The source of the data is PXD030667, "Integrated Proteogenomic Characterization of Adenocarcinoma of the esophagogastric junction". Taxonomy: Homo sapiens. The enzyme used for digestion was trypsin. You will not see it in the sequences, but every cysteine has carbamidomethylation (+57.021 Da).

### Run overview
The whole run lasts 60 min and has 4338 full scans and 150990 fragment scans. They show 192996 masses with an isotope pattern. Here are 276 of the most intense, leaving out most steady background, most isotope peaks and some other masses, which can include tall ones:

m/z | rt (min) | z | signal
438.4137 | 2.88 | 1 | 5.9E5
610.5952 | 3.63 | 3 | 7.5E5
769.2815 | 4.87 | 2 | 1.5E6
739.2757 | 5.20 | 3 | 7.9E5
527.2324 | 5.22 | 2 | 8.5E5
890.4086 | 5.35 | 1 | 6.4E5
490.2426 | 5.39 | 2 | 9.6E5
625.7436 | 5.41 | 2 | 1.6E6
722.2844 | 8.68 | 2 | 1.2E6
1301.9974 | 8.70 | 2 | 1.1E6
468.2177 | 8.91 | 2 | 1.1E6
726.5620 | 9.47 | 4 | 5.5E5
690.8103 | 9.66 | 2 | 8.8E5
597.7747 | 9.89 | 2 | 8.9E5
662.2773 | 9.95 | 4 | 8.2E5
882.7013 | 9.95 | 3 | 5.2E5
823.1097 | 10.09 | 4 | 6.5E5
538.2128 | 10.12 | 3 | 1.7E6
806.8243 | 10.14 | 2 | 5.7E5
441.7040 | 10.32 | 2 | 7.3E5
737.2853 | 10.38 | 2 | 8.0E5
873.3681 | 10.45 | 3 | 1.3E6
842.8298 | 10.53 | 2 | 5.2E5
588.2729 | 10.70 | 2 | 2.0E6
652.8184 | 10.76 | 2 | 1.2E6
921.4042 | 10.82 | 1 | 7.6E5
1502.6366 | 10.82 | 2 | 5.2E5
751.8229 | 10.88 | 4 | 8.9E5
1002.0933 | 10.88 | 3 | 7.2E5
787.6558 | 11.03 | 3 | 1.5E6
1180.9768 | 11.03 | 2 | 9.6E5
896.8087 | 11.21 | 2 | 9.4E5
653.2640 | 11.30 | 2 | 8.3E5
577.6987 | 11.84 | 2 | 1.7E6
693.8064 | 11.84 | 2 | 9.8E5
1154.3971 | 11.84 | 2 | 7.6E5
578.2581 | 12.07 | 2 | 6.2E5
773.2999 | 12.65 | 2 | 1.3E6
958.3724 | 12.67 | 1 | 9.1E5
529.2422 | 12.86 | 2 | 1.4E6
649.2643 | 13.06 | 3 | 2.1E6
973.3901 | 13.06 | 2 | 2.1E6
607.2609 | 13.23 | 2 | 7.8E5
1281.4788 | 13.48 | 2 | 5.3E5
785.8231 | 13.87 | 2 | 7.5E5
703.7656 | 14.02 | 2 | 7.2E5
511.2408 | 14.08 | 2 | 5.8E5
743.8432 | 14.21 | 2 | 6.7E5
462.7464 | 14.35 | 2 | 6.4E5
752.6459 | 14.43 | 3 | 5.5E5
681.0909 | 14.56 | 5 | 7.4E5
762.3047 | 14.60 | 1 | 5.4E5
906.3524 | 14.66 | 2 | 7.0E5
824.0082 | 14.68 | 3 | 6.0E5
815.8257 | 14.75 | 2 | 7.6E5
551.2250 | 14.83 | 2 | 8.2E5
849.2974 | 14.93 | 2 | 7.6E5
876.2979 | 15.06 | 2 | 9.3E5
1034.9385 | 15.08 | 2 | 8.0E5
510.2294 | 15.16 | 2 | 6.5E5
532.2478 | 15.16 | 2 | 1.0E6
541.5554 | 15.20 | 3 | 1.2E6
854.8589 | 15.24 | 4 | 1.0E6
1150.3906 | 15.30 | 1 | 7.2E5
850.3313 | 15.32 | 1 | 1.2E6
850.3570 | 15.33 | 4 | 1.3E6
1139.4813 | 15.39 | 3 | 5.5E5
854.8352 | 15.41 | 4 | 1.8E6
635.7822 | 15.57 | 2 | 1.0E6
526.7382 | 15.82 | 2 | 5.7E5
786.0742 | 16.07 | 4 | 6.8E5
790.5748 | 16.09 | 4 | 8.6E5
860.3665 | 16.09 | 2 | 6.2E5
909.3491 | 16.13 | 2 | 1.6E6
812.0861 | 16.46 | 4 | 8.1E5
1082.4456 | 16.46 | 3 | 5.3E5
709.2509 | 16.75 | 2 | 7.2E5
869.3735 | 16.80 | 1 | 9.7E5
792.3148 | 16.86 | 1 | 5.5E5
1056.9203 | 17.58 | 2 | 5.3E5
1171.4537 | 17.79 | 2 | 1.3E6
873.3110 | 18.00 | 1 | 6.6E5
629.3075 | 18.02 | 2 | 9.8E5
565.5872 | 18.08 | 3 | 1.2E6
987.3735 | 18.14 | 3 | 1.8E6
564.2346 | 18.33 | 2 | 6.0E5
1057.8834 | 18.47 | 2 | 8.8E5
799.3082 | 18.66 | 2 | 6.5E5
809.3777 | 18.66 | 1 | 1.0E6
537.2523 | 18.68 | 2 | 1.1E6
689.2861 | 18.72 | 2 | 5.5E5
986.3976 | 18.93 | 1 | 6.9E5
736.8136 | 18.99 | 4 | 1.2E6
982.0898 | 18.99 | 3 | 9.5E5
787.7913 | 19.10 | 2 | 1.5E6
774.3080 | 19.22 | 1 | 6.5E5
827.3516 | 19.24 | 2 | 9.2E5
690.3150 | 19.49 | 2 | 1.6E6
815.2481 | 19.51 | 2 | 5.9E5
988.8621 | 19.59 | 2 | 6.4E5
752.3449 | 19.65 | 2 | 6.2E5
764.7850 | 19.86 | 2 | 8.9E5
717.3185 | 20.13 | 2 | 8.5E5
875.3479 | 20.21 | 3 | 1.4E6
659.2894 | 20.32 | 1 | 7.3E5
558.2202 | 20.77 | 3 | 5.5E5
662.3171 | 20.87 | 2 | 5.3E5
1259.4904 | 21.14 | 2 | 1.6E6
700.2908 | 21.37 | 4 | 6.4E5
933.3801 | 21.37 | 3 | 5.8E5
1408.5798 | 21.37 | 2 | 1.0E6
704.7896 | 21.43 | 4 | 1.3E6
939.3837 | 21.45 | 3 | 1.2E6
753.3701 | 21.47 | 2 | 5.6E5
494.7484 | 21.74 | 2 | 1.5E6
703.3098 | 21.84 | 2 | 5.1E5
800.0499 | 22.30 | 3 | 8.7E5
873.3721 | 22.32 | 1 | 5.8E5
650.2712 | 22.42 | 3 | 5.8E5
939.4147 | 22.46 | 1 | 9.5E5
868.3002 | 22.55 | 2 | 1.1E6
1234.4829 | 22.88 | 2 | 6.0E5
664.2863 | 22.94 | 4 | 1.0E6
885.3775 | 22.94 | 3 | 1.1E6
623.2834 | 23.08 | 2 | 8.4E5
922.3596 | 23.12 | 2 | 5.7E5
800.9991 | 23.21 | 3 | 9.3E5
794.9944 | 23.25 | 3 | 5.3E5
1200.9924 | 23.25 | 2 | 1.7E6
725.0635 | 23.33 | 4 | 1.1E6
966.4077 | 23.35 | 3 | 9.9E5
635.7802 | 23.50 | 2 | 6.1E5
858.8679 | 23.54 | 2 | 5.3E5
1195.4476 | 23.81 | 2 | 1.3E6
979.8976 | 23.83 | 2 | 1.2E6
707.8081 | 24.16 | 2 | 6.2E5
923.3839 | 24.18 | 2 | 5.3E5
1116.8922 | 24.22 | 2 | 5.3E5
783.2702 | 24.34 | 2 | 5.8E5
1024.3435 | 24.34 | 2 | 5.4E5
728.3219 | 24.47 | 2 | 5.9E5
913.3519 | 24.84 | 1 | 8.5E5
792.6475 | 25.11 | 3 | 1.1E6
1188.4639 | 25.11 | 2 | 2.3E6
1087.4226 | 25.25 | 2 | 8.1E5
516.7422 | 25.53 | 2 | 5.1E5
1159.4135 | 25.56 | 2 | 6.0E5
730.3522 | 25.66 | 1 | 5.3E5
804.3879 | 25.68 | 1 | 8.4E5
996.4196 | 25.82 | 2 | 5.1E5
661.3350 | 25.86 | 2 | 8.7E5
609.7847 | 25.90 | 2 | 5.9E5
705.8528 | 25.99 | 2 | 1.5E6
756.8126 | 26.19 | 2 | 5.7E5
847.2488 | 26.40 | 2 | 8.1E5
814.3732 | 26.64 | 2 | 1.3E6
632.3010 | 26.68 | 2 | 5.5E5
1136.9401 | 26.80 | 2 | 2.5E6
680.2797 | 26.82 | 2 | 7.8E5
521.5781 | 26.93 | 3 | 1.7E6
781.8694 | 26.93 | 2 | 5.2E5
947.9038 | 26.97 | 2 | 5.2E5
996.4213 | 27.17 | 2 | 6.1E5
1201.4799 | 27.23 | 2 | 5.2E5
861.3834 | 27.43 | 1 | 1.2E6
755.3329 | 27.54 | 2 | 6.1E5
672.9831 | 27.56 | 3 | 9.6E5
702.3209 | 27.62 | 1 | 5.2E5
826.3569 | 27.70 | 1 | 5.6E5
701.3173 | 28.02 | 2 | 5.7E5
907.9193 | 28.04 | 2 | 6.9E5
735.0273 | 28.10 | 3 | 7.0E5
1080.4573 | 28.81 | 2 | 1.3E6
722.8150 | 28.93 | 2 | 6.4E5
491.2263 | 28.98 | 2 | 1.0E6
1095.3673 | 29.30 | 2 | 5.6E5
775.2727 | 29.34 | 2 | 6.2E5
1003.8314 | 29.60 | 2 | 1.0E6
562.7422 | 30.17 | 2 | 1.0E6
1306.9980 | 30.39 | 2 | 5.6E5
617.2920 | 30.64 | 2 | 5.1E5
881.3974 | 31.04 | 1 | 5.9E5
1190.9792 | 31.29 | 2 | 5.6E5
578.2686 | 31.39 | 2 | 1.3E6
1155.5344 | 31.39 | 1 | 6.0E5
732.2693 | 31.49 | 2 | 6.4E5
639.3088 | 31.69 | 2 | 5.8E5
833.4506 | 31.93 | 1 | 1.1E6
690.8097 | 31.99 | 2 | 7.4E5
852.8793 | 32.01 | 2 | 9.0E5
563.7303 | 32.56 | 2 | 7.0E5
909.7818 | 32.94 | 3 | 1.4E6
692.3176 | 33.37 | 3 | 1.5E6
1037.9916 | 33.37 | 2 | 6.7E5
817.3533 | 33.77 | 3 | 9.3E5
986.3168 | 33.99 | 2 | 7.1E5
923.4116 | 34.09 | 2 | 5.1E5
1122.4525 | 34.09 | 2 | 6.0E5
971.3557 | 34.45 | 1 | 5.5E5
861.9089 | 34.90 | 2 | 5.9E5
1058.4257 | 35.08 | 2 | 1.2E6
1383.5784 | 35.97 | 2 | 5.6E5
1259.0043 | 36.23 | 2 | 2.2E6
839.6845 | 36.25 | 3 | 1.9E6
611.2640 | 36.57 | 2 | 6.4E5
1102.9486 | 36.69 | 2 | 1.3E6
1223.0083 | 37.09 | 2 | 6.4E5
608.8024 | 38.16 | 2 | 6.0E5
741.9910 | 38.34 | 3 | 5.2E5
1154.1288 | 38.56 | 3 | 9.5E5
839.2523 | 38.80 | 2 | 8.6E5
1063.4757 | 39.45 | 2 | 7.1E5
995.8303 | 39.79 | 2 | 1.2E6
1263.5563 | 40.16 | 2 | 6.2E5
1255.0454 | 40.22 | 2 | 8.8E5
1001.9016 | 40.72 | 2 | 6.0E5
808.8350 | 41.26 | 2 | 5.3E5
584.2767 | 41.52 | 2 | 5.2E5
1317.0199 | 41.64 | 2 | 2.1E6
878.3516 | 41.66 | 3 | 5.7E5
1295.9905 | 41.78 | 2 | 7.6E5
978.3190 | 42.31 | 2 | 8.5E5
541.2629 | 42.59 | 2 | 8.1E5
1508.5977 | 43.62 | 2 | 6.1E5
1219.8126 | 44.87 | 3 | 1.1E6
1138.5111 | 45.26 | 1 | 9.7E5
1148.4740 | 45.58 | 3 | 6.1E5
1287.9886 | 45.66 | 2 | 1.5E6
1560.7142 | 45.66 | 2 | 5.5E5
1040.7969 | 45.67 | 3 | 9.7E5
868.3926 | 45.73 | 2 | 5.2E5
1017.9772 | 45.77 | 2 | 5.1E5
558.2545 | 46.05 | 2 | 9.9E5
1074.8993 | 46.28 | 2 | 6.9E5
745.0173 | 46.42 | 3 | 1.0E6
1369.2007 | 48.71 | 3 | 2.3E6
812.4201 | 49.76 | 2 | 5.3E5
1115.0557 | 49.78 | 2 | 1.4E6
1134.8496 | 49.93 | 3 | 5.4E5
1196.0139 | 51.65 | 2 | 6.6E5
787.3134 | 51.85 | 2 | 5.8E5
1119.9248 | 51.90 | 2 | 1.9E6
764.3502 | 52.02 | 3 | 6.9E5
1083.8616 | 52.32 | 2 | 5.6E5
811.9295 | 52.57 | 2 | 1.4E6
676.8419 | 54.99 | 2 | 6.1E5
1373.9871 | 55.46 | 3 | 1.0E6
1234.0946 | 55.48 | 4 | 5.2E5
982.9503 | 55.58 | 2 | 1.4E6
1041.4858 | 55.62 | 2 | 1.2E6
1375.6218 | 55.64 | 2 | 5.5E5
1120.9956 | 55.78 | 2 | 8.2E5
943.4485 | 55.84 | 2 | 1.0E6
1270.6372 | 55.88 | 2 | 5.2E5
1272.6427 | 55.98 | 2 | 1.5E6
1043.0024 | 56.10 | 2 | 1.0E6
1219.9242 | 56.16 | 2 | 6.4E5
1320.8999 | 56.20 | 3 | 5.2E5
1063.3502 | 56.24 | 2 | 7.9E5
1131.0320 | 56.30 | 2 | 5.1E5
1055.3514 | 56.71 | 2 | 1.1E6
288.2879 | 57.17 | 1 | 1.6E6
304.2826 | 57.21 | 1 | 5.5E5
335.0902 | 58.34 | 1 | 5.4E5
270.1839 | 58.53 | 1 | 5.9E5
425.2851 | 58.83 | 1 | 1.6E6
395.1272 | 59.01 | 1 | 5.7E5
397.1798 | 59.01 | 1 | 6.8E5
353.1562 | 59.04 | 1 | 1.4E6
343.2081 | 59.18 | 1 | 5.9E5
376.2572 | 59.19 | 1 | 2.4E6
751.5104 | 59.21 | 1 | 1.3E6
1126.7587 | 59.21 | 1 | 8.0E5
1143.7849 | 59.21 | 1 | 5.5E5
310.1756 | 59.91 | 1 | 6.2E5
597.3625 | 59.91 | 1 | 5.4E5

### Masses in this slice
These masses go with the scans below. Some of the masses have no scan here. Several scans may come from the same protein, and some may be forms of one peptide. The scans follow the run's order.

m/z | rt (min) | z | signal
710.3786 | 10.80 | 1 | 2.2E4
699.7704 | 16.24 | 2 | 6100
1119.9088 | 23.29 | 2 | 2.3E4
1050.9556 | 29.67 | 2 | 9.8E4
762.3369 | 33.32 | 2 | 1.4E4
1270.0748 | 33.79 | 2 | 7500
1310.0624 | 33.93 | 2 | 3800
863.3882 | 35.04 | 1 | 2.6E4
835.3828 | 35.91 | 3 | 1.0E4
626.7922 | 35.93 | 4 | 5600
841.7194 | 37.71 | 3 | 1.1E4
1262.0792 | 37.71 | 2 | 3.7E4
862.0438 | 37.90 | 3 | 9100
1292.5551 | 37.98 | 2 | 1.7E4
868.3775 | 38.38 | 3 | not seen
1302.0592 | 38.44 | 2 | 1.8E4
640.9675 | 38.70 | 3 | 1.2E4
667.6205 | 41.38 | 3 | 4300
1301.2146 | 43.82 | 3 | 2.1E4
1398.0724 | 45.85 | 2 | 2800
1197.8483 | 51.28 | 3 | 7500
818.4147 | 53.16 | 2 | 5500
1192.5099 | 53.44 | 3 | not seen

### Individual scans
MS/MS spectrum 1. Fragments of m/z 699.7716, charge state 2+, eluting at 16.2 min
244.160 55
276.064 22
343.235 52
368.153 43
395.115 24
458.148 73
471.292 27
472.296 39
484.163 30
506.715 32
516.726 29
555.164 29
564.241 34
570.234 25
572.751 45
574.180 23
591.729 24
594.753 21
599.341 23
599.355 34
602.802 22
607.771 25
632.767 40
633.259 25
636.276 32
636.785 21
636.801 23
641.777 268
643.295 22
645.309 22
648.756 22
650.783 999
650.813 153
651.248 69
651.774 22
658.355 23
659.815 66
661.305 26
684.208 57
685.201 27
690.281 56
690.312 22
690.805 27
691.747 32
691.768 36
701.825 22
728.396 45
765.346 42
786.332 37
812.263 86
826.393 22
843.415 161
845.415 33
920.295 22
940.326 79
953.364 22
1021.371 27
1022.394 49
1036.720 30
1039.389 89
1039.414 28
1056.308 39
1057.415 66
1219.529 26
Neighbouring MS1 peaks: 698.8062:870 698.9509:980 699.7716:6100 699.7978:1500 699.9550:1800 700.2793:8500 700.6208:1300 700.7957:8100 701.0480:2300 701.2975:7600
Best hit: S[+79.9663]SDGEDEQQVPK
Match probability: 50%
Alternatives: SS[+79.9663]DGEDEQQVPK, 50%
The site of the modification is ambiguous.
What each peak is (top candidate):
343.235  y3
471.292  y4
599.355  y5
728.396  y6
843.415  y7
572.751  y10++
1056.308  b9
826.393  y7-NH3
564.241  y10-NH3++
607.771  y11-NH3++
458.148  b5-H3PO4
1057.415  b10-H3PO4
650.783  precursor-H3PO4++

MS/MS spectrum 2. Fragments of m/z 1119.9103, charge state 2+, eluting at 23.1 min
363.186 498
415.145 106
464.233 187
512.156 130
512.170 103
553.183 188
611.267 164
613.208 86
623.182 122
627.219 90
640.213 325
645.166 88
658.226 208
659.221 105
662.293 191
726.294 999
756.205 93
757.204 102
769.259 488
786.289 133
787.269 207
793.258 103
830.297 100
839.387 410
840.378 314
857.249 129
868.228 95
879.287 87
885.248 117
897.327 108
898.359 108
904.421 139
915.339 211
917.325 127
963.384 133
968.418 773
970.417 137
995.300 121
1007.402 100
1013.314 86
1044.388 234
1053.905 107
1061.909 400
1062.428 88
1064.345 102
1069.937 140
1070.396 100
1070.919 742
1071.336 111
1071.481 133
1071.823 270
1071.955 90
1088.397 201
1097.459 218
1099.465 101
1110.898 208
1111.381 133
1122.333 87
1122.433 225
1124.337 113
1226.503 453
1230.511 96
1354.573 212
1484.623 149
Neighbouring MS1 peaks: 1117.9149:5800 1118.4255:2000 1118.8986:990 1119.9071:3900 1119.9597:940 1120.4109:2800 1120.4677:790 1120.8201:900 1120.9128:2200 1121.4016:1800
Best hit: ESES[+79.9663]DQEQEEEIDM[+15.9949]TSEK
Match probability: 85%
Alternatives: ES[+79.9663]ESDQEQEEEIDM[+15.9949]TSEK, 10%
The site of the modification is ambiguous.
What each peak is (top candidate):
363.186  y3
464.233  y4
611.267  y5
726.294  y6
968.418  y8
1097.459  y9
1226.503  y10
1354.573  y11
756.205  b6
885.248  b7
1013.314  b8
662.293  y6-CH4SO
904.421  y8-CH4SO
898.359  y15-H3PO4++
415.145  b4-H3PO4
658.226  b6-H3PO4
787.269  b7-H3PO4
868.228  b7-NH3
995.300  b8-H2O
1124.337  b9-H2O
857.249  a7
1070.919  precursor-H3PO4++
1110.898  precursor-H2O++
1111.381  precursor-NH3++

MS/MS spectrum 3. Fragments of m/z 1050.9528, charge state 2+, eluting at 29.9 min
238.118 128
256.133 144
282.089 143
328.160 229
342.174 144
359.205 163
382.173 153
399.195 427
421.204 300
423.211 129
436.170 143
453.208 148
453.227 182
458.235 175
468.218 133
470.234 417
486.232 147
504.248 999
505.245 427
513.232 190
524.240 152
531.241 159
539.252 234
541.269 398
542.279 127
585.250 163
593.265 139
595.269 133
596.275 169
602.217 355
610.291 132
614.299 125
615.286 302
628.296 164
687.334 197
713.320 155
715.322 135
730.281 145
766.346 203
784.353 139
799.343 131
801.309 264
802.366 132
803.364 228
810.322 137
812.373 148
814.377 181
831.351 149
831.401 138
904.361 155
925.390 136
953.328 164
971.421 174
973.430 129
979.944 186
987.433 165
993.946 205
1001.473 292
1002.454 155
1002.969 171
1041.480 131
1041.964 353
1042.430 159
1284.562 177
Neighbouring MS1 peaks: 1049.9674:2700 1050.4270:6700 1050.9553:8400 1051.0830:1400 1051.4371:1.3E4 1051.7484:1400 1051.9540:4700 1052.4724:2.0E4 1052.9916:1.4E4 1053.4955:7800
Best hit: AAQQAASSSGQGQQAQT[+79.9663]PTGF
Match probability: 98%
Alternatives: none in contention
What each peak is:
421.204  y4
602.217  y5
730.281  y6
801.309  y7
399.195  b4
470.234  b5
541.269  b6
628.296  b7
715.322  b8
802.366  b9
987.433  b11
504.248  y5-H3PO4
831.401  y8-H3PO4
382.173  b4-NH3
453.208  b5-NH3
524.240  b6-NH3
610.291  b7-H2O
784.353  b9-H2O
687.334  a8
1042.430  precursor-NH3++
328.160  AQQ internal

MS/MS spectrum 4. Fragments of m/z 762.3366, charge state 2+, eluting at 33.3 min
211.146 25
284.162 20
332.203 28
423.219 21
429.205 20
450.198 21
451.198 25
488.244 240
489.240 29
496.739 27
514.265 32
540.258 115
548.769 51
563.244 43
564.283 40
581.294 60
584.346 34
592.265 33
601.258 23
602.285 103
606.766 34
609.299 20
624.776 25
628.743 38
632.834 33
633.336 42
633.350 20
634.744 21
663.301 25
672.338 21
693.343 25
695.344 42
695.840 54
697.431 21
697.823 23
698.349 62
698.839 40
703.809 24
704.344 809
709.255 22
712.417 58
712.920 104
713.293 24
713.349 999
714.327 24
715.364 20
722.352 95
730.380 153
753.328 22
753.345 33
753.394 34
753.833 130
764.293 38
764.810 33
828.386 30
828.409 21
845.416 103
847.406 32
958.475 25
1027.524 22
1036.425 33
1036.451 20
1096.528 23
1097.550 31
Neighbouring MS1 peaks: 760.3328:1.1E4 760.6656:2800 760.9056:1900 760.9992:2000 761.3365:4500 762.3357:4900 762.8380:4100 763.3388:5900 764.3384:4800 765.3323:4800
Best hit: [-17.0265]-QSLSS[+79.9663]IDKNPSER
Match probability: 95%
Alternatives: none in contention
What each peak is:
488.244  y4
602.285  y5
730.380  y6
845.416  y7
958.475  y8
563.244  y9++
606.766  y10++
663.301  y11++
1036.425  b9
828.386  y7-NH3
1027.524  y9-H3PO4
514.265  y9-H3PO4++
697.823  y12-H2O++
581.294  b6-H3PO4
284.162  a3
713.349  precursor-H3PO4++
753.328  precursor-H2O++
753.833  precursor-NH3++

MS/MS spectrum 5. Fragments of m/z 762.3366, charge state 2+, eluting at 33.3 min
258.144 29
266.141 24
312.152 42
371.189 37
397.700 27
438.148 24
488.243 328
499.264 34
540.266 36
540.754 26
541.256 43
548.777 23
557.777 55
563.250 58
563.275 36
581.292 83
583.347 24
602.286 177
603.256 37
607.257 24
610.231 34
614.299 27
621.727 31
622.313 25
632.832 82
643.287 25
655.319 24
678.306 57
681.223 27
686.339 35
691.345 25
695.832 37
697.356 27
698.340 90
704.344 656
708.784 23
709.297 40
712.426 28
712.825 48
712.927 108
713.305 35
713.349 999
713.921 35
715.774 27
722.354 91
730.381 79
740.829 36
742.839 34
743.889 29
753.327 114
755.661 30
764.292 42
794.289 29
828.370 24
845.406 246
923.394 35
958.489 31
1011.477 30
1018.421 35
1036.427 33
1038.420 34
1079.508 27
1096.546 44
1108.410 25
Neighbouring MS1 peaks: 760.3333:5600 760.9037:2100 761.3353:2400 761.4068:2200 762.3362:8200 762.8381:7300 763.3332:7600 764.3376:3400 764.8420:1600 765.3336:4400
Same precursor as scan 4 and at about the same time. Shared peaks include that scan's b9, y4, y5, y6, y7, y8 and y9++.
Best hit: [-17.0265]-QSLSS[+79.9663]IDKNPSER
Match probability: 70%
Alternatives: [-17.0265]-QSLS[+79.9663]SIDKNPSER, 25%
The site of the modification is ambiguous.
What each peak is (top candidate):
488.243  y4
602.286  y5
730.381  y6
845.406  y7
958.489  y8
563.250  y9++
312.152  b3
794.289  b7
1036.427  b9
557.777  y10-H3PO4++
581.292  b6-H3PO4
1018.421  b9-H2O
713.349  precursor-H3PO4++
753.327  precursor-H2O++

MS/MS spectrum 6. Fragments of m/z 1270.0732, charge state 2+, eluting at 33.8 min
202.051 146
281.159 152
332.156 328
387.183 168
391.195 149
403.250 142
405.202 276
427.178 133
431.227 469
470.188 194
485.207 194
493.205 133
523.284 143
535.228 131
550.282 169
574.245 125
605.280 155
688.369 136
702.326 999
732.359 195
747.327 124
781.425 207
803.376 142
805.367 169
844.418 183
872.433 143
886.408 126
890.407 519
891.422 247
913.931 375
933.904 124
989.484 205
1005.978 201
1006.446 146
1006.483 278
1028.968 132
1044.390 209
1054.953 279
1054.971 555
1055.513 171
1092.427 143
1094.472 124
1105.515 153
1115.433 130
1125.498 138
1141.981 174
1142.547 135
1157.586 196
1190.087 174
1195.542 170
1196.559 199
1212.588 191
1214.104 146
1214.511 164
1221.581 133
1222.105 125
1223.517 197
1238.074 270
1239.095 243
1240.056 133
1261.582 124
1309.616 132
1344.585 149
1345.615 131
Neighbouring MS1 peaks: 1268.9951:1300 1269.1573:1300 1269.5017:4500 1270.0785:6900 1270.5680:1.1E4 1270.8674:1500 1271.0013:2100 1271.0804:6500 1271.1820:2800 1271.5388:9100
Best hit: AM[+15.9949]IVPSSPSKT[+79.9663]PEEVSTPAEEEK
Match probability: 60%
Alternatives: AM[+15.9949]IVPSS[+79.9663]PSKTPEEVSTPAEEEK, 15%; AM[+15.9949]IVPSSPS[+79.9663]KTPEEVSTPAEEEK, 15%; AM[+15.9949]IVPS[+79.9663]SPSKTPEEVSTPAEEEK, 10%
The site of the modification is ambiguous.
What each peak is (top candidate):
405.202  y3
605.280  y5
702.326  y6
803.376  y7
890.407  y8
989.484  y9
1006.446  y18++
1054.971  y19++
431.227  b4
1195.542  b11
387.183  y3-H2O
913.931  y17-H3PO4++
1005.978  y19-H3PO4++
1055.513  y20-H3PO4++
1261.582  precursor-NH3++
1006.483  y19-H3PO4++ isotope

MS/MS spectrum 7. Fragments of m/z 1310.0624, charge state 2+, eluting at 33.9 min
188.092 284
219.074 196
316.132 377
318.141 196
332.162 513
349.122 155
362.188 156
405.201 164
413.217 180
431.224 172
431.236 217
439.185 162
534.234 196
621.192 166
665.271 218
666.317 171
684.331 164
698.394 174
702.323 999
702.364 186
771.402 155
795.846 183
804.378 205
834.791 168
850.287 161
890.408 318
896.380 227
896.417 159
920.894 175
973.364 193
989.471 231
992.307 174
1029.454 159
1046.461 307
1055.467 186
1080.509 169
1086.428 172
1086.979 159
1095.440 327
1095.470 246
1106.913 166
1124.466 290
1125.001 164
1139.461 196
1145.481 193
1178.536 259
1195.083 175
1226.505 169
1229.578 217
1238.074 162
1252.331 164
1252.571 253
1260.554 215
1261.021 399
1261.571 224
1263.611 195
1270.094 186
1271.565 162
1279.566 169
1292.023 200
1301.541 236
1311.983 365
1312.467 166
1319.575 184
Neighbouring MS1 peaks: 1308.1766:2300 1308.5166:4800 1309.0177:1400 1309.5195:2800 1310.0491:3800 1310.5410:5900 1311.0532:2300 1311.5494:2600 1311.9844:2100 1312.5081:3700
Best hit: AM[+15.9949]IVPSS[+79.9663]PSKT[+79.9663]PEEVSTPAEEEK
Match probability: 45%
Alternatives: AM[+15.9949]IVPSSPS[+79.9663]KT[+79.9663]PEEVSTPAEEEK, 20%; AM[+15.9949]IVPS[+79.9663]SPSKT[+79.9663]PEEVSTPAEEEK, 20%
The site of the modification is ambiguous.
What each peak is (top candidate):
405.201  y3
534.234  y4
702.323  y6
890.408  y8
989.471  y9
332.162  b3
431.236  b4
1086.428  y19-NH3++
413.217  b4-H2O
684.331  b7-H3PO4
1301.541  precursor-NH3++

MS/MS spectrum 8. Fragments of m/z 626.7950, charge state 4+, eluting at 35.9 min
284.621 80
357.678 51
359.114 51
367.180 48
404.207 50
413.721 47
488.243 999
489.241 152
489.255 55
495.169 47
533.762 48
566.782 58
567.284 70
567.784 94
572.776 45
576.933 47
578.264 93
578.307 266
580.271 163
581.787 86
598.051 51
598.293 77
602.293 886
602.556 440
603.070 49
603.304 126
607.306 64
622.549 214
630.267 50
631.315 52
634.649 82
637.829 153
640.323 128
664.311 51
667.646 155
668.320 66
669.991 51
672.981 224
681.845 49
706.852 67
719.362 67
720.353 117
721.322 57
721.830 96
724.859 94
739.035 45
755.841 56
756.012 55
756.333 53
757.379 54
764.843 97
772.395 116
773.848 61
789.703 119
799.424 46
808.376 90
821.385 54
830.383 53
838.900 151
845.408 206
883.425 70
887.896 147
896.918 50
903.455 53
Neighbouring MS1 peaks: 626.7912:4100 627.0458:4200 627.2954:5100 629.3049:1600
Compared with scan 4, this peptide measures about 980.49 Da heavier. The peaks in common include scan 4's y4, y5 and y7.
Best hit: HLDVDLDRQS[+79.9663]LSSIDKNPSER
Match probability: 95%
Alternatives: none in contention
What each peak is:
488.243  y4
602.293  y5
845.408  y7
566.782  y10++
789.703  y20+++
580.271  b5
808.376  b7
630.267  b10++
773.848  b13++
830.383  b14++
887.896  b15++
672.981  b17+++
637.829  b11-H3PO4++
721.322  b12-H2O++
721.830  b12-NH3++
724.859  b13-H3PO4++
764.843  b13-H2O++
821.385  b14-H2O++
838.900  b15-H3PO4++
622.549  precursor-NH3++++
567.284  y10++ isotope
567.784  y10++ 2nd isotope

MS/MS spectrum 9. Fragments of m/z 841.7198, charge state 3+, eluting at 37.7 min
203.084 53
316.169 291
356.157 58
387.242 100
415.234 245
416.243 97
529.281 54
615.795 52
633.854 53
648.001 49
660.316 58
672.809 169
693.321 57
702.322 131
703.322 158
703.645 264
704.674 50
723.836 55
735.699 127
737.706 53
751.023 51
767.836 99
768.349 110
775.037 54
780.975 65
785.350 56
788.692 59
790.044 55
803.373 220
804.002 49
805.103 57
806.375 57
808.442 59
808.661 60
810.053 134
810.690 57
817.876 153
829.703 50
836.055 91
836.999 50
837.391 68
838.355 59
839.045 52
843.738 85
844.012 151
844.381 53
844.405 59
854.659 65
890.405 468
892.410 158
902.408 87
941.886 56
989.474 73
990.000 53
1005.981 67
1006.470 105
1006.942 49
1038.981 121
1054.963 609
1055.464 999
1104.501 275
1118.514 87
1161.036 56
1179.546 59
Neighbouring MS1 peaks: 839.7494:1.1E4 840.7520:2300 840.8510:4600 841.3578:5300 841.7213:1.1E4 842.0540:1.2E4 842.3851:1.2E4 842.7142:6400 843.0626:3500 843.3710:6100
Best hit: AMIVPSS[+79.9663]PSKTPEEVSTPAEEEK
Match probability: 50%
Alternatives: AMIVPSSPS[+79.9663]KTPEEVSTPAEEEK, 20%; AMIVPSSPSKT[+79.9663]PEEVSTPAEEEK, 10%; AMIVPS[+79.9663]SPSKTPEEVSTPAEEEK, 10%
The site of the modification is ambiguous.
What each peak is (top candidate):
702.322  y6
803.373  y7
890.405  y8
989.474  y9
1118.514  y10
672.809  y12++
1054.963  y19++
1104.501  y20++
1161.036  y21++
203.084  b2
316.169  b3
415.234  b4
1179.546  b11
703.322  b13++
767.836  b14++
1005.981  y19-H3PO4++
902.408  b17-H2O++
387.242  a4
836.055  precursor-NH3+++
1055.464  y19++ isotope

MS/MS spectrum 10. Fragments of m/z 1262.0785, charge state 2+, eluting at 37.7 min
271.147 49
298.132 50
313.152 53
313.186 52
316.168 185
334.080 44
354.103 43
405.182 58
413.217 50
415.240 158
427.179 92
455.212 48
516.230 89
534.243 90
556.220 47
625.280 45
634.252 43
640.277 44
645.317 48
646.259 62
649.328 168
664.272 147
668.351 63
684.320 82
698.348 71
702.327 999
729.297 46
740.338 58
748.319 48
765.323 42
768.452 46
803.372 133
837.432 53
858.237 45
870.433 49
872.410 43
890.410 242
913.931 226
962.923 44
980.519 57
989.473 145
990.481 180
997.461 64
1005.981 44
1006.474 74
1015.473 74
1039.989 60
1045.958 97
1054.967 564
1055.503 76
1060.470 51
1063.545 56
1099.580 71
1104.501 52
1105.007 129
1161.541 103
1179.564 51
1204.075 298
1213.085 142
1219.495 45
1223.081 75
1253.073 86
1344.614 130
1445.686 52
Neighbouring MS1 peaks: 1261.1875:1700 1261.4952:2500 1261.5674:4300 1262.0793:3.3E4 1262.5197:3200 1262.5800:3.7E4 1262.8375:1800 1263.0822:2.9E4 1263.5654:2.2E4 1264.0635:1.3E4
Best hit: AMIVPSS[+79.9663]PSKTPEEVSTPAEEEK
Match probability: 75%
Alternatives: AMIVPSSPS[+79.9663]KTPEEVSTPAEEEK, 15%
The site of the modification is ambiguous.
What each peak is (top candidate):
534.243  y4
702.327  y6
803.372  y7
890.410  y8
989.473  y9
1344.614  y12
1445.686  y13
962.923  y17++
1054.967  y19++
1104.501  y20++
316.168  b3
415.240  b4
1179.564  b11
516.230  y4-H2O
684.320  y6-H2O
872.410  y8-H2O
870.433  y16-H2O++
913.931  y17-H3PO4++
1005.981  y19-H3PO4++
1045.958  y19-H2O++
1055.503  y20-H3PO4++
668.351  b7-H3PO4
748.319  b7-H2O
980.519  b10-H3PO4
1060.470  b10-H2O
1161.541  b11-H2O
1213.085  precursor-H3PO4++
1253.073  precursor-H2O++
313.186  PSK internal
455.212  PEEV internal
664.272  PSS[+79.9663]PSK internal
990.481  y9 isotope
1006.474  y19-H3PO4++ isotope
1105.007  y20++ isotope

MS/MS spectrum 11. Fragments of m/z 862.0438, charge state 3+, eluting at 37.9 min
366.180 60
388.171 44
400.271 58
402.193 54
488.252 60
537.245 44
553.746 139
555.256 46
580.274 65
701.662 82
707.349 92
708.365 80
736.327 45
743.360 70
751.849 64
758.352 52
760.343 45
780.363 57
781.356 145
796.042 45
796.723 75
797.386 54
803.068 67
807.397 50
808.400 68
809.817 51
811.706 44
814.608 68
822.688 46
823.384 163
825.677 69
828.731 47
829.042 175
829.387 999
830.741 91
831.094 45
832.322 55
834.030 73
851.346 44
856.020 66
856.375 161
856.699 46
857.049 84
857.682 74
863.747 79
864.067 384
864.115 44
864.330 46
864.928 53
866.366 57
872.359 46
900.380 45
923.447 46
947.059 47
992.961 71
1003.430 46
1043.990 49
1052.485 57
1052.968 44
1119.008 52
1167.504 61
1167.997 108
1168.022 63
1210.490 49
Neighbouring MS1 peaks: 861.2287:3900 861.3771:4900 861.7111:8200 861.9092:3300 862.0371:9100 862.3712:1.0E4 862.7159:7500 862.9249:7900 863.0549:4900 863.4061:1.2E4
Best hit: HLDVDLDRQSLS[+79.9663]S[+79.9663]IDKNPSER
Match probability: 35%
Alternatives: HLDVDLDRQS[+79.9663]LS[+79.9663]SIDKNPSER, 30%; HLDVDLDRQS[+79.9663]LSS[+79.9663]IDKNPSER, 20%
The site of the modification is ambiguous.
What each peak is (top candidate):
488.252  y4
1167.504  y19++
366.180  b3
580.274  b5
808.400  b7
829.387  precursor-H3PO4+++
856.375  precursor-NH3+++
1167.997  y19++ isotope

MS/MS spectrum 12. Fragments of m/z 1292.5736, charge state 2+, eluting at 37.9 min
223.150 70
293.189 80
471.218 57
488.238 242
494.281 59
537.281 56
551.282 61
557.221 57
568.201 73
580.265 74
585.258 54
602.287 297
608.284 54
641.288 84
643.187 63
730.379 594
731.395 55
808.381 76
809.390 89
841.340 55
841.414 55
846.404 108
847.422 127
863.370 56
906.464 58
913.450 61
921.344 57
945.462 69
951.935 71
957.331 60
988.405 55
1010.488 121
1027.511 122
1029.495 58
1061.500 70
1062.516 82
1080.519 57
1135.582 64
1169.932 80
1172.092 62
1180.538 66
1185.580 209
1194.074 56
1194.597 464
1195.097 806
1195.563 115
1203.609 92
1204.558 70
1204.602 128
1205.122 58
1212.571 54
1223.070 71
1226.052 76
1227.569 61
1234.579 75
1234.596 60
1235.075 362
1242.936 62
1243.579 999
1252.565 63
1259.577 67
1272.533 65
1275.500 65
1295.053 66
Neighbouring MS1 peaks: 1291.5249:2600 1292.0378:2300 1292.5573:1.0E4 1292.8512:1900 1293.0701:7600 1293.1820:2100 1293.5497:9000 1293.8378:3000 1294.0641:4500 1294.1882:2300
Best hit: HLDVDLDRQSLS[+79.9663]S[+79.9663]IDKNPSER
Match probability: 40%
Alternatives: HLDVDLDRQS[+79.9663]LSS[+79.9663]IDKNPSER, 40%; HLDVDLDRQS[+79.9663]LS[+79.9663]SIDKNPSER, 5%
The site of the modification is ambiguous.
What each peak is (top candidate):
488.238  y4
602.287  y5
730.379  y6
580.265  b5
808.381  b7
471.218  y4-NH3
585.258  y5-NH3
1027.511  y9-H3PO4
223.150  a2
1243.579  precursor-H3PO4++

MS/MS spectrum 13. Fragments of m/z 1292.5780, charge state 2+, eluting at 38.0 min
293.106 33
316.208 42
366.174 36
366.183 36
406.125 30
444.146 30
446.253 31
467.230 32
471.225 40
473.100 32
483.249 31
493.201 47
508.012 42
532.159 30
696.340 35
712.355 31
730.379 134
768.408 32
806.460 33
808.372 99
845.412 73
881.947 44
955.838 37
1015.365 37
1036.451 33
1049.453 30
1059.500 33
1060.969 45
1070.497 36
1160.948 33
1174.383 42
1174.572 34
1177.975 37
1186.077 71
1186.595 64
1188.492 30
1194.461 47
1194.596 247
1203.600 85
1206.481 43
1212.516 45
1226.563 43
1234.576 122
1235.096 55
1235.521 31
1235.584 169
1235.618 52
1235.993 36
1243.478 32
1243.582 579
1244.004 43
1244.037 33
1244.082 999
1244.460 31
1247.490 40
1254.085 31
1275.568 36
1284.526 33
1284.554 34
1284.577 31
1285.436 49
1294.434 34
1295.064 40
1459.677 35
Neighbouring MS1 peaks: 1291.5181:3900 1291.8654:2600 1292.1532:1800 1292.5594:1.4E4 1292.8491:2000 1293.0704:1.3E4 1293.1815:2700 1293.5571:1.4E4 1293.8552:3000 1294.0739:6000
Best hit: HLDVDLDRQS[+79.9663]LSS[+79.9663]IDKNPSER
Match probability: 45%
Alternatives: HLDVDLDRQS[+79.9663]LS[+79.9663]SIDKNPSER, 35%; HLDVDLDRQSLS[+79.9663]S[+79.9663]IDKNPSER, 5%
The site of the modification is ambiguous.
What each peak is (top candidate):
730.379  y6
845.412  y7
1212.516  y10
366.174  b3
808.372  b7
1459.677  b12
471.225  y4-NH3
712.355  y6-H2O
1243.582  precursor-H3PO4++
1244.082  precursor-H3PO4++ isotope

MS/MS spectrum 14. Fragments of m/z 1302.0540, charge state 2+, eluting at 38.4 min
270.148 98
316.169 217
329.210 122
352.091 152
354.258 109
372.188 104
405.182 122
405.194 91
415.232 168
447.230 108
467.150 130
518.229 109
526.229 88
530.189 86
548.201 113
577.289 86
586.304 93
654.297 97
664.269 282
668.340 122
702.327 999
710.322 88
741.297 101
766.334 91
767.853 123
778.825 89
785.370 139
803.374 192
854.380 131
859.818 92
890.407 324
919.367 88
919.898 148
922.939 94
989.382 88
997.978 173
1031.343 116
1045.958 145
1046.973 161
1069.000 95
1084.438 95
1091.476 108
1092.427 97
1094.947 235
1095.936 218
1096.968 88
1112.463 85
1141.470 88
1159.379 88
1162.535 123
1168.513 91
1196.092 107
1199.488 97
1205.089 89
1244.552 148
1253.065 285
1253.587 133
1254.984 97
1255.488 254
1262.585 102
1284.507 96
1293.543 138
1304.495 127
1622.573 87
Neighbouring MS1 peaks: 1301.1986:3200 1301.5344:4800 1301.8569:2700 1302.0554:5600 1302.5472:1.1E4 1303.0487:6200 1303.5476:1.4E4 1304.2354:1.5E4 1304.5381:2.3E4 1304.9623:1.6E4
Best hit: AMIVPSS[+79.9663]PSKT[+79.9663]PEEVSTPAEEEK
Match probability: 55%
Alternatives: AMIVPSSPS[+79.9663]KT[+79.9663]PEEVSTPAEEEK, 15%; AMIVPS[+79.9663]SPSKT[+79.9663]PEEVSTPAEEEK, 15%
The site of the modification is ambiguous.
What each peak is (top candidate):
405.194  y3
702.327  y6
803.374  y7
890.407  y8
1094.947  y19++
316.169  b3
415.232  b4
785.370  y7-H2O
1045.958  y19-H3PO4++
668.340  b7-H3PO4
1253.065  precursor-H3PO4++
1293.543  precursor-NH3++
352.091  PSS[+79.9663] internal
664.269  PSS[+79.9663]PSK internal

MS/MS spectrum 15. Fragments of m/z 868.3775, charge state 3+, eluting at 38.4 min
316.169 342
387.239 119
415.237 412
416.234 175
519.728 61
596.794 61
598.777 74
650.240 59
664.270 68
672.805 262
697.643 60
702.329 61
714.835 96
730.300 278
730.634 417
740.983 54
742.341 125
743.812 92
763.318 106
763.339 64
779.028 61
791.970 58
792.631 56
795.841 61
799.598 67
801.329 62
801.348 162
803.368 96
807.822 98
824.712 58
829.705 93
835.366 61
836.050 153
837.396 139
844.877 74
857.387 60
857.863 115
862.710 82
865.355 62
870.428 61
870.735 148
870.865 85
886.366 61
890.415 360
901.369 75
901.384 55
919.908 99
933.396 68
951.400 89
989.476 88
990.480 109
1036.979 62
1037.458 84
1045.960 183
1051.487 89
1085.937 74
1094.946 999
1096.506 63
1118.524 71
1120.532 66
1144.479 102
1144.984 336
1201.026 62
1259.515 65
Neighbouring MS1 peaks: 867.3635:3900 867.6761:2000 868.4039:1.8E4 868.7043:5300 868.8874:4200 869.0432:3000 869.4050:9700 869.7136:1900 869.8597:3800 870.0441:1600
Best hit: AMIVPSS[+79.9663]PSKT[+79.9663]PEEVSTPAEEEK
Match probability: 60%
Alternatives: AMIVPSS[+79.9663]PS[+79.9663]KTPEEVSTPAEEEK, 20%; AMIVPS[+79.9663]SPSKT[+79.9663]PEEVSTPAEEEK, 5%
The site of the modification is ambiguous.
What each peak is (top candidate):
702.329  y6
803.368  y7
890.415  y8
989.476  y9
1118.524  y10
672.805  y12++
763.318  y13++
1094.946  y19++
1144.479  y20++
1201.026  y21++
316.169  b3
415.237  b4
1259.515  b11
807.822  b14++
951.400  b17++
870.428  y16-H3PO4++
1045.960  y19-H3PO4++
1085.937  y19-H2O++
387.239  a4
862.710  precursor-NH3+++
664.270  PSS[+79.9663]PSK internal
990.480  y9 isotope

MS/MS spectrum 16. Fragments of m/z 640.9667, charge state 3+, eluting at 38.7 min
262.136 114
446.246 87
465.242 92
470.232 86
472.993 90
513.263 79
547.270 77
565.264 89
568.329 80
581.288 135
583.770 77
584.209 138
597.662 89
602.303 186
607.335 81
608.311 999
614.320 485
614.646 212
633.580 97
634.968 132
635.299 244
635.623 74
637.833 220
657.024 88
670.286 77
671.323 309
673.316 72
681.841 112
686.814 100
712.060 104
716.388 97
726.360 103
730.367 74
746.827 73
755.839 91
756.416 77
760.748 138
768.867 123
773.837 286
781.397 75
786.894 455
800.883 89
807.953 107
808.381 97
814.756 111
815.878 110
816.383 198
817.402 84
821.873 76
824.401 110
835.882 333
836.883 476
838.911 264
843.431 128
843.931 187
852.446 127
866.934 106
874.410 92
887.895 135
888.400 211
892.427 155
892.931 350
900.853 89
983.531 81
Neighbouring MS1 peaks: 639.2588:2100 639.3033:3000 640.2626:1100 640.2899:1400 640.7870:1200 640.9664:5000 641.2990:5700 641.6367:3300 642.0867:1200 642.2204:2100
Relative to scan 8, this peptide measures about 583.27 Da lighter. Recurring here: scan 8's b7, b13++ and b15++. Moved by the same mass: scan 8's y7 to 262.136 (y2 here).
Best hit: HLDVDLDRQS[+79.9663]LSSIDK
Match probability: 98%
Alternatives: none in contention
What each peak is:
262.136  y2
671.323  y11++
835.882  y14++
892.427  y15++
465.242  b4
808.381  b7
686.814  b11++
773.837  b13++
887.895  b15++
786.894  y14-H3PO4++
843.431  y15-H3PO4++
581.288  b10-H3PO4++
637.833  b11-H3PO4++
781.397  b14-H3PO4++
821.873  b14-NH3++
838.911  b15-H3PO4++
608.311  precursor-H3PO4+++
634.968  precursor-H2O+++
635.299  precursor-NH3+++
843.931  y15-H3PO4++ isotope
888.400  b15++ isotope

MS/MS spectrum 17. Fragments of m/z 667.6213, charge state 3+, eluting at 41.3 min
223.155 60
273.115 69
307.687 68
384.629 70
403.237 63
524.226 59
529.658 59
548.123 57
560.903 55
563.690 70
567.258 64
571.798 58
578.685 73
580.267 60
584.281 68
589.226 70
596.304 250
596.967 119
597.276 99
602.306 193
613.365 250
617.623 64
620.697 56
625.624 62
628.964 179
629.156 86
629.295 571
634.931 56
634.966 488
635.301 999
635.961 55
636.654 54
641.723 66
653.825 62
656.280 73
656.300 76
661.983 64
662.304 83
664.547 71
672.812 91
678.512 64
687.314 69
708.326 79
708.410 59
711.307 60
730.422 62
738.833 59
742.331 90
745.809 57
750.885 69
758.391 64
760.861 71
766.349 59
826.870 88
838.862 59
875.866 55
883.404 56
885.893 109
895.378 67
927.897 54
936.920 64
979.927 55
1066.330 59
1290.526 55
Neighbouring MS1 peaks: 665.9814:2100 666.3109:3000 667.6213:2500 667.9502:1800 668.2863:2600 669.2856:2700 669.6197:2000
Best hit: HLDVDLDRQS[+79.9663]LS[+79.9663]SIDK
Match probability: 40%
Alternatives: HLDVDLDRQS[+79.9663]LSS[+79.9663]IDK, 30%; HLDVDLDRQSLS[+79.9663]S[+79.9663]IDK, 20%
The site of the modification is ambiguous.
What each peak is (top candidate):
742.331  y6
711.307  y11++
875.866  y14++
580.267  b5
927.897  b15++
1290.526  y10-H2O
826.870  y14-H3PO4++
223.155  a2
634.966  precursor-H3PO4+++
635.301  precursor-H3PO4+++ isotope

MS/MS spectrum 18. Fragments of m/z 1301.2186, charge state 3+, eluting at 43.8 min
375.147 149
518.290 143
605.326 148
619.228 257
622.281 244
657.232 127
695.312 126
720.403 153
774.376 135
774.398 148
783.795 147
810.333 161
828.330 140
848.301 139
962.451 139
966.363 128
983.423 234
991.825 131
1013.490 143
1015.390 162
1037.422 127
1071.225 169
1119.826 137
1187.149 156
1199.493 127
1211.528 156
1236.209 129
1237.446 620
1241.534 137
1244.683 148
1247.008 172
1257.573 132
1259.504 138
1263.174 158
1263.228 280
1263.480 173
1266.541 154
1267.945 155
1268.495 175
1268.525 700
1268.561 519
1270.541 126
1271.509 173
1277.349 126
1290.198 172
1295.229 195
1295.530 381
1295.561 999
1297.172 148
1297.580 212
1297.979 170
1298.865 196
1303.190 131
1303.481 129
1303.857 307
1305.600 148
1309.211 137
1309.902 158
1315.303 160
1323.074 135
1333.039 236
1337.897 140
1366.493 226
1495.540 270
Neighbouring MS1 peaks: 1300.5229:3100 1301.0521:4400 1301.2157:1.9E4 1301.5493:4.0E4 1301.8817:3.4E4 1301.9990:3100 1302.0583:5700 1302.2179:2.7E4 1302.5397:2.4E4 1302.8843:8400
Best hit: ELNSNHDGADETS[+79.9663]EKEQQEAIEHIDEVQNEIDR
Match probability: 35%
Alternatives: ELNSNHDGADET[+79.9663]SEKEQQEAIEHIDEVQNEIDR, 20%; ELNS[+79.9663]NHDGADETSEKEQQEAIEHIDEVQNEIDR, 5%
The site of the modification is ambiguous.
What each peak is (top candidate):
774.376  y6
695.312  b6
810.333  b7
1259.504  b22-NH3++
1268.561  precursor-H3PO4+++
1295.229  precursor-H2O+++
1295.561  precursor-NH3+++

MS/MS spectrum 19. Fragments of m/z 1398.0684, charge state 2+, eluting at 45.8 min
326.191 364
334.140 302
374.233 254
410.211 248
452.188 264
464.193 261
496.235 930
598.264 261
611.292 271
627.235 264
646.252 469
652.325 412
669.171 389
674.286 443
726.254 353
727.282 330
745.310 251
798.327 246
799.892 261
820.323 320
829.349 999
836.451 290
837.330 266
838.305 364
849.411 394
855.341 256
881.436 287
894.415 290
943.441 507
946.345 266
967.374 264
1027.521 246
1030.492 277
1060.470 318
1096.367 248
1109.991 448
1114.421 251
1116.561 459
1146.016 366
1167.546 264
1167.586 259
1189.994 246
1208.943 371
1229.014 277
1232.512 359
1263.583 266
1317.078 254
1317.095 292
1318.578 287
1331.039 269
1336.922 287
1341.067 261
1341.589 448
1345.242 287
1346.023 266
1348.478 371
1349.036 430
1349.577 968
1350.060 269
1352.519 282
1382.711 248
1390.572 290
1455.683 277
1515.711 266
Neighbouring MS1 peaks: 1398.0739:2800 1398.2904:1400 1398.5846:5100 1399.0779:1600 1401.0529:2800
Best hit: NEGVAGSPCGSLMEGT[+79.9663]PQISSEESYK as its M+1 isotope
Match probability: 30%
Alternatives: NEGVAGS[+79.9663]PCGSLMEGTPQISSEESYK as its M+1 isotope, 10%; VESCSVARLECSGAISAHCS[+79.9663]DYTR, 10%
What each peak is (top candidate):
829.349  y7
1167.546  y10
855.341  b9-NH3

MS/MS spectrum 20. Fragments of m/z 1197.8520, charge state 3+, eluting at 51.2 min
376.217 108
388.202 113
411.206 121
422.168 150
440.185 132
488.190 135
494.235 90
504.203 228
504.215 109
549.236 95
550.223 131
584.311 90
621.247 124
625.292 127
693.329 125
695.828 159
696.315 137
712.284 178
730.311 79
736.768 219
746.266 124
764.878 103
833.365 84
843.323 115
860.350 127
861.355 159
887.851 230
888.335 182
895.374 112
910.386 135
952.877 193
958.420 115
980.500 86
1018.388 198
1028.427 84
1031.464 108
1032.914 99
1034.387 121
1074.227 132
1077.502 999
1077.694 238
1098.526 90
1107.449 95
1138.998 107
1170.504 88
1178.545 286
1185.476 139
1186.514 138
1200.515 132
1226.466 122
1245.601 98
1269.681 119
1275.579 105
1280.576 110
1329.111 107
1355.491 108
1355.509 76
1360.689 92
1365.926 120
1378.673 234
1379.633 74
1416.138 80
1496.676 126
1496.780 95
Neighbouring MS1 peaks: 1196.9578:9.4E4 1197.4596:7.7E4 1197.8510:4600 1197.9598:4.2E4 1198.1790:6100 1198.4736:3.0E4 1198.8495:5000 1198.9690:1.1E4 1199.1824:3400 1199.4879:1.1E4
Best hit: M[+15.9949]QDLPEES[+79.9663]SLEYQQEYFVTTPGTETSETQK
Match probability: 55%
Alternatives: M[+15.9949]QDLPEESS[+79.9663]LEYQQEYFVTTPGTETSETQK, 30%
The site of the modification is ambiguous.
What each peak is (top candidate):
376.217  y3
693.329  y6
1077.502  y10
1178.545  y11
1378.673  y13
504.215  b4
730.311  b6
1226.466  b10
1355.509  b11
712.284  b6-H2O
440.185  EYF internal

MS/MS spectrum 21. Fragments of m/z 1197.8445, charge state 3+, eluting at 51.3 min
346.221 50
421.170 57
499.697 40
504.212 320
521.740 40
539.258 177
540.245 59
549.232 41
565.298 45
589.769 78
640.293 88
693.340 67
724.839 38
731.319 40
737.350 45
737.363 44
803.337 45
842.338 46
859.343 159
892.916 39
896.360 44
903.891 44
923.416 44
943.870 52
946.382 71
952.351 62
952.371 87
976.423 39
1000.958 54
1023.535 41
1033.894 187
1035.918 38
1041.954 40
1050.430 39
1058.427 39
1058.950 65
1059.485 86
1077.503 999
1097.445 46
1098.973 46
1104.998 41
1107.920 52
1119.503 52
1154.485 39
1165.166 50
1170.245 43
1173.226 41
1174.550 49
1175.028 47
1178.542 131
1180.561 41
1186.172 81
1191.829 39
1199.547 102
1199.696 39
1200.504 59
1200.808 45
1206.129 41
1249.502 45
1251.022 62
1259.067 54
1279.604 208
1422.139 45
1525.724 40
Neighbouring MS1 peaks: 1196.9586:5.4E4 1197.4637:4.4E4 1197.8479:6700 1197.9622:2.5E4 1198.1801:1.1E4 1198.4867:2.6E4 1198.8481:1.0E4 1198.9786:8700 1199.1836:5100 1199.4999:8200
Best hit: M[+15.9949]QDLPEESS[+79.9663]LEYQQEYFVTTPGTETSETQK
Match probability: 40%
Alternatives: M[+15.9949]QDLPEESSLEY[+79.9663]QQEYFVTTPGTETSETQK, 25%; M[+15.9949]QDLPEESSLEYQQEY[+79.9663]FVTTPGTETSETQK, 15%; M[+15.9949]QDLPEES[+79.9663]SLEYQQEYFVTTPGTETSETQK, 5%
The site of the modification is ambiguous.
What each peak is (top candidate):
693.340  y6
923.416  y8
1077.503  y10
539.258  y10++
1178.542  y11
589.769  y11++
1279.604  y12
640.293  y12++
1525.724  y14
504.212  b4
859.343  b7
946.382  b8
1059.485  y10-H2O
1174.550  y20-H2O++
1175.028  y20-NH3++
842.338  b7-NH3
1165.166  precursor-H3PO4+++
1191.829  precursor-H2O+++
421.170  EYQ internal

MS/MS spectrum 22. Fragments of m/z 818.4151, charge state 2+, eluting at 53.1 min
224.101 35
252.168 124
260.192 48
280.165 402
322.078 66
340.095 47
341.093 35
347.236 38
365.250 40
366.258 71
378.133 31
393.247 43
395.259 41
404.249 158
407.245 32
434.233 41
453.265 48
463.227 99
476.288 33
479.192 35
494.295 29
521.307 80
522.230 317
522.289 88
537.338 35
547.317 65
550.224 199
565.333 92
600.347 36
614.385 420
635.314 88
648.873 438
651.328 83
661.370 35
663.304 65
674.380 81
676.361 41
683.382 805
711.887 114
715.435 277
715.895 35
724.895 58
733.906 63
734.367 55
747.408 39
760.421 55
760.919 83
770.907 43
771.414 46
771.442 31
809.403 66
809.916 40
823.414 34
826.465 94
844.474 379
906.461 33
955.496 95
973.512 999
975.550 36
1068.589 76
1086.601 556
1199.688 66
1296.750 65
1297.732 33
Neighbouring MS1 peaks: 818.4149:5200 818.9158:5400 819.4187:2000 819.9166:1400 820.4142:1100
Best hit: ATS[+79.9663]PLIEETPIGSIK
Match probability: 98%
Alternatives: none in contention
What each peak is:
260.192  y2
404.249  y4
614.385  y6
715.435  y7
844.474  y8
973.512  y9
1086.601  y10
1199.688  y11
600.347  y11++
1296.750  y12
648.873  y12++
340.095  b3
550.224  b5
663.304  b6
826.465  y8-H2O
955.496  y9-H2O
1068.589  y10-H2O
683.382  y13-H3PO4++
733.906  y14-H3PO4++
322.078  b3-H2O
565.333  b6-H3PO4
823.414  b8-H3PO4
522.230  a5
635.314  a6
809.403  precursor-H2O++
479.192  TS[+79.9663]PL internal

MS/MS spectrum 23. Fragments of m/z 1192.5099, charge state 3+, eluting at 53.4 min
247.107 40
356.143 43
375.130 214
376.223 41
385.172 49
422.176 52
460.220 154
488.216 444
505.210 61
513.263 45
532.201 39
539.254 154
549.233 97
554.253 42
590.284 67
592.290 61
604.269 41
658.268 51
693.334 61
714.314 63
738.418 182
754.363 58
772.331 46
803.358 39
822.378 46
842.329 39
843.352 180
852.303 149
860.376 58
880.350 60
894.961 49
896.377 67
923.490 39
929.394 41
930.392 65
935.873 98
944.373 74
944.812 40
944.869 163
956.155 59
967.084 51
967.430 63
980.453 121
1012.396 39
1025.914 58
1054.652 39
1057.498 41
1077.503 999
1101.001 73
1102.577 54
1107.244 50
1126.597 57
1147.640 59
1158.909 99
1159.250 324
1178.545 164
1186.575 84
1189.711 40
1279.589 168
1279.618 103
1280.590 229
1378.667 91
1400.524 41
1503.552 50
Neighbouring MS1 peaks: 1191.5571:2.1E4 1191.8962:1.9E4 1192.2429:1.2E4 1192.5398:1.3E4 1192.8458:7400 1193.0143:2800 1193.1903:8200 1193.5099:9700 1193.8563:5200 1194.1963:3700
Best hit: MQDLPEESSLEY[+79.9663]QQEYFVTTPGTETSETQK
Match probability: 35%
Alternatives: MQDLPEESS[+79.9663]LEYQQEYFVTTPGTETSETQK, 25%; MQDLPEESSLEYQQEY[+79.9663]FVTTPGTETSETQK, 25%; MQDLPEES[+79.9663]SLEYQQEYFVTTPGTETSETQK, 5%
The site of the modification is ambiguous.
What each peak is (top candidate):
376.223  y3
592.290  y5
693.334  y6
822.378  y7
980.453  y9
1077.503  y10
539.254  y10++
1178.545  y11
1279.589  y12
1378.667  y13
375.130  b3
488.216  b4
714.314  b6
843.352  b7
930.392  b8
754.363  y14-H2O++
460.220  a4
356.143  PEE internal
385.172  PGTE internal
1280.590  y12 isotope

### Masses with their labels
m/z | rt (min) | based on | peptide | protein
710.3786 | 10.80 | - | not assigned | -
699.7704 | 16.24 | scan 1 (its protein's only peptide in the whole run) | S[+79.9663]SDGEDEQQVPK (site uncertain) | NFIL3 (rests on one peptide)
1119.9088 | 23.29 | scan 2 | ESES[+79.9663]DQEQEEEIDM[+15.9949]TSEK (site uncertain) | ANK2
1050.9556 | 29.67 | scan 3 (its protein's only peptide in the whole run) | AAQQAASSSGQGQQAQT[+79.9663]PTGF | CSNK1A1 (rests on one peptide)
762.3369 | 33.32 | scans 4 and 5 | [-17.0265]-QSLSS[+79.9663]IDKNPSER | ARFGEF2
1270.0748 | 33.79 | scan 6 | AM[+15.9949]IVPSSPSKT[+79.9663]PEEVSTPAEEEK (site uncertain) | ANK2
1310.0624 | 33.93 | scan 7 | AM[+15.9949]IVPSS[+79.9663]PSKT[+79.9663]PEEVSTPAEEEK (site uncertain) | ANK2
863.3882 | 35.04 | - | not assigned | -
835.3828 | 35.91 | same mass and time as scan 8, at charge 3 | HLDVDLDRQS[+79.9663]LSSIDKNPSER | ARFGEF2
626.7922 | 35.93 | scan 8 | HLDVDLDRQS[+79.9663]LSSIDKNPSER | ARFGEF2
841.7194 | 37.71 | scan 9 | AMIVPSS[+79.9663]PSKTPEEVSTPAEEEK (site uncertain) | ANK2
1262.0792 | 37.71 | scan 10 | AMIVPSS[+79.9663]PSKTPEEVSTPAEEEK (site uncertain) | ANK2
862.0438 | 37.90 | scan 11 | HLDVDLDRQSLS[+79.9663]S[+79.9663]IDKNPSER (site uncertain) | ARFGEF2
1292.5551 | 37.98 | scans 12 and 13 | HLDVDLDRQS[+79.9663]LSS[+79.9663]IDKNPSER (site uncertain) | ARFGEF2
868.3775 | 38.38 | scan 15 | AMIVPSS[+79.9663]PSKT[+79.9663]PEEVSTPAEEEK (site uncertain) | ANK2
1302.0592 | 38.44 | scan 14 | AMIVPSS[+79.9663]PSKT[+79.9663]PEEVSTPAEEEK (uncertain) | ANK2, if the peptide is right
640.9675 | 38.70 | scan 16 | HLDVDLDRQS[+79.9663]LSSIDK | ARFGEF2
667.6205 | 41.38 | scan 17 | HLDVDLDRQS[+79.9663]LS[+79.9663]SIDK (site uncertain) | ARFGEF2
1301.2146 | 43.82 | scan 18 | ELNSNHDGADETS[+79.9663]EKEQQEAIEHIDEVQNEIDR (only a guess) | SET, if the peptide is right
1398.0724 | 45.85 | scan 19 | NEGVAGSPCGSLMEGT[+79.9663]PQISSEESYK as its M+1 isotope (only a guess) | ANK2, if the peptide is right
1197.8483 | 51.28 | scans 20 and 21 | M[+15.9949]QDLPEES[+79.9663]SLEYQQEYFVTTPGTETSETQK (site uncertain) | ANK2
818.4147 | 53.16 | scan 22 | ATS[+79.9663]PLIEETPIGSIK | ANK2
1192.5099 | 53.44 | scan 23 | MQDLPEESSLEY[+79.9663]QQEYFVTTPGTETSETQK (site uncertain) | ANK2

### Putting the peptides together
- Scans 2, 6, 7, 9, 10, 15, 20, 21, 22 and 23: 4 peptides of Ankyrin-2 (ANK2, Q01484). These scans cover residues 1458-1475, 1753-1767 and 3757-3809 of its 3957 residues. Scans 14 and 19 may belong here too.
- Scans 4, 5, 8, 11, 12, 13, 16 and 17: 3 peptides of Brefeldin A-inhibited guanine nucleotide-exchange protein 2 (ARFGEF2, Q9Y6D5). These scans cover residues 1502-1522 of its 1785 residues.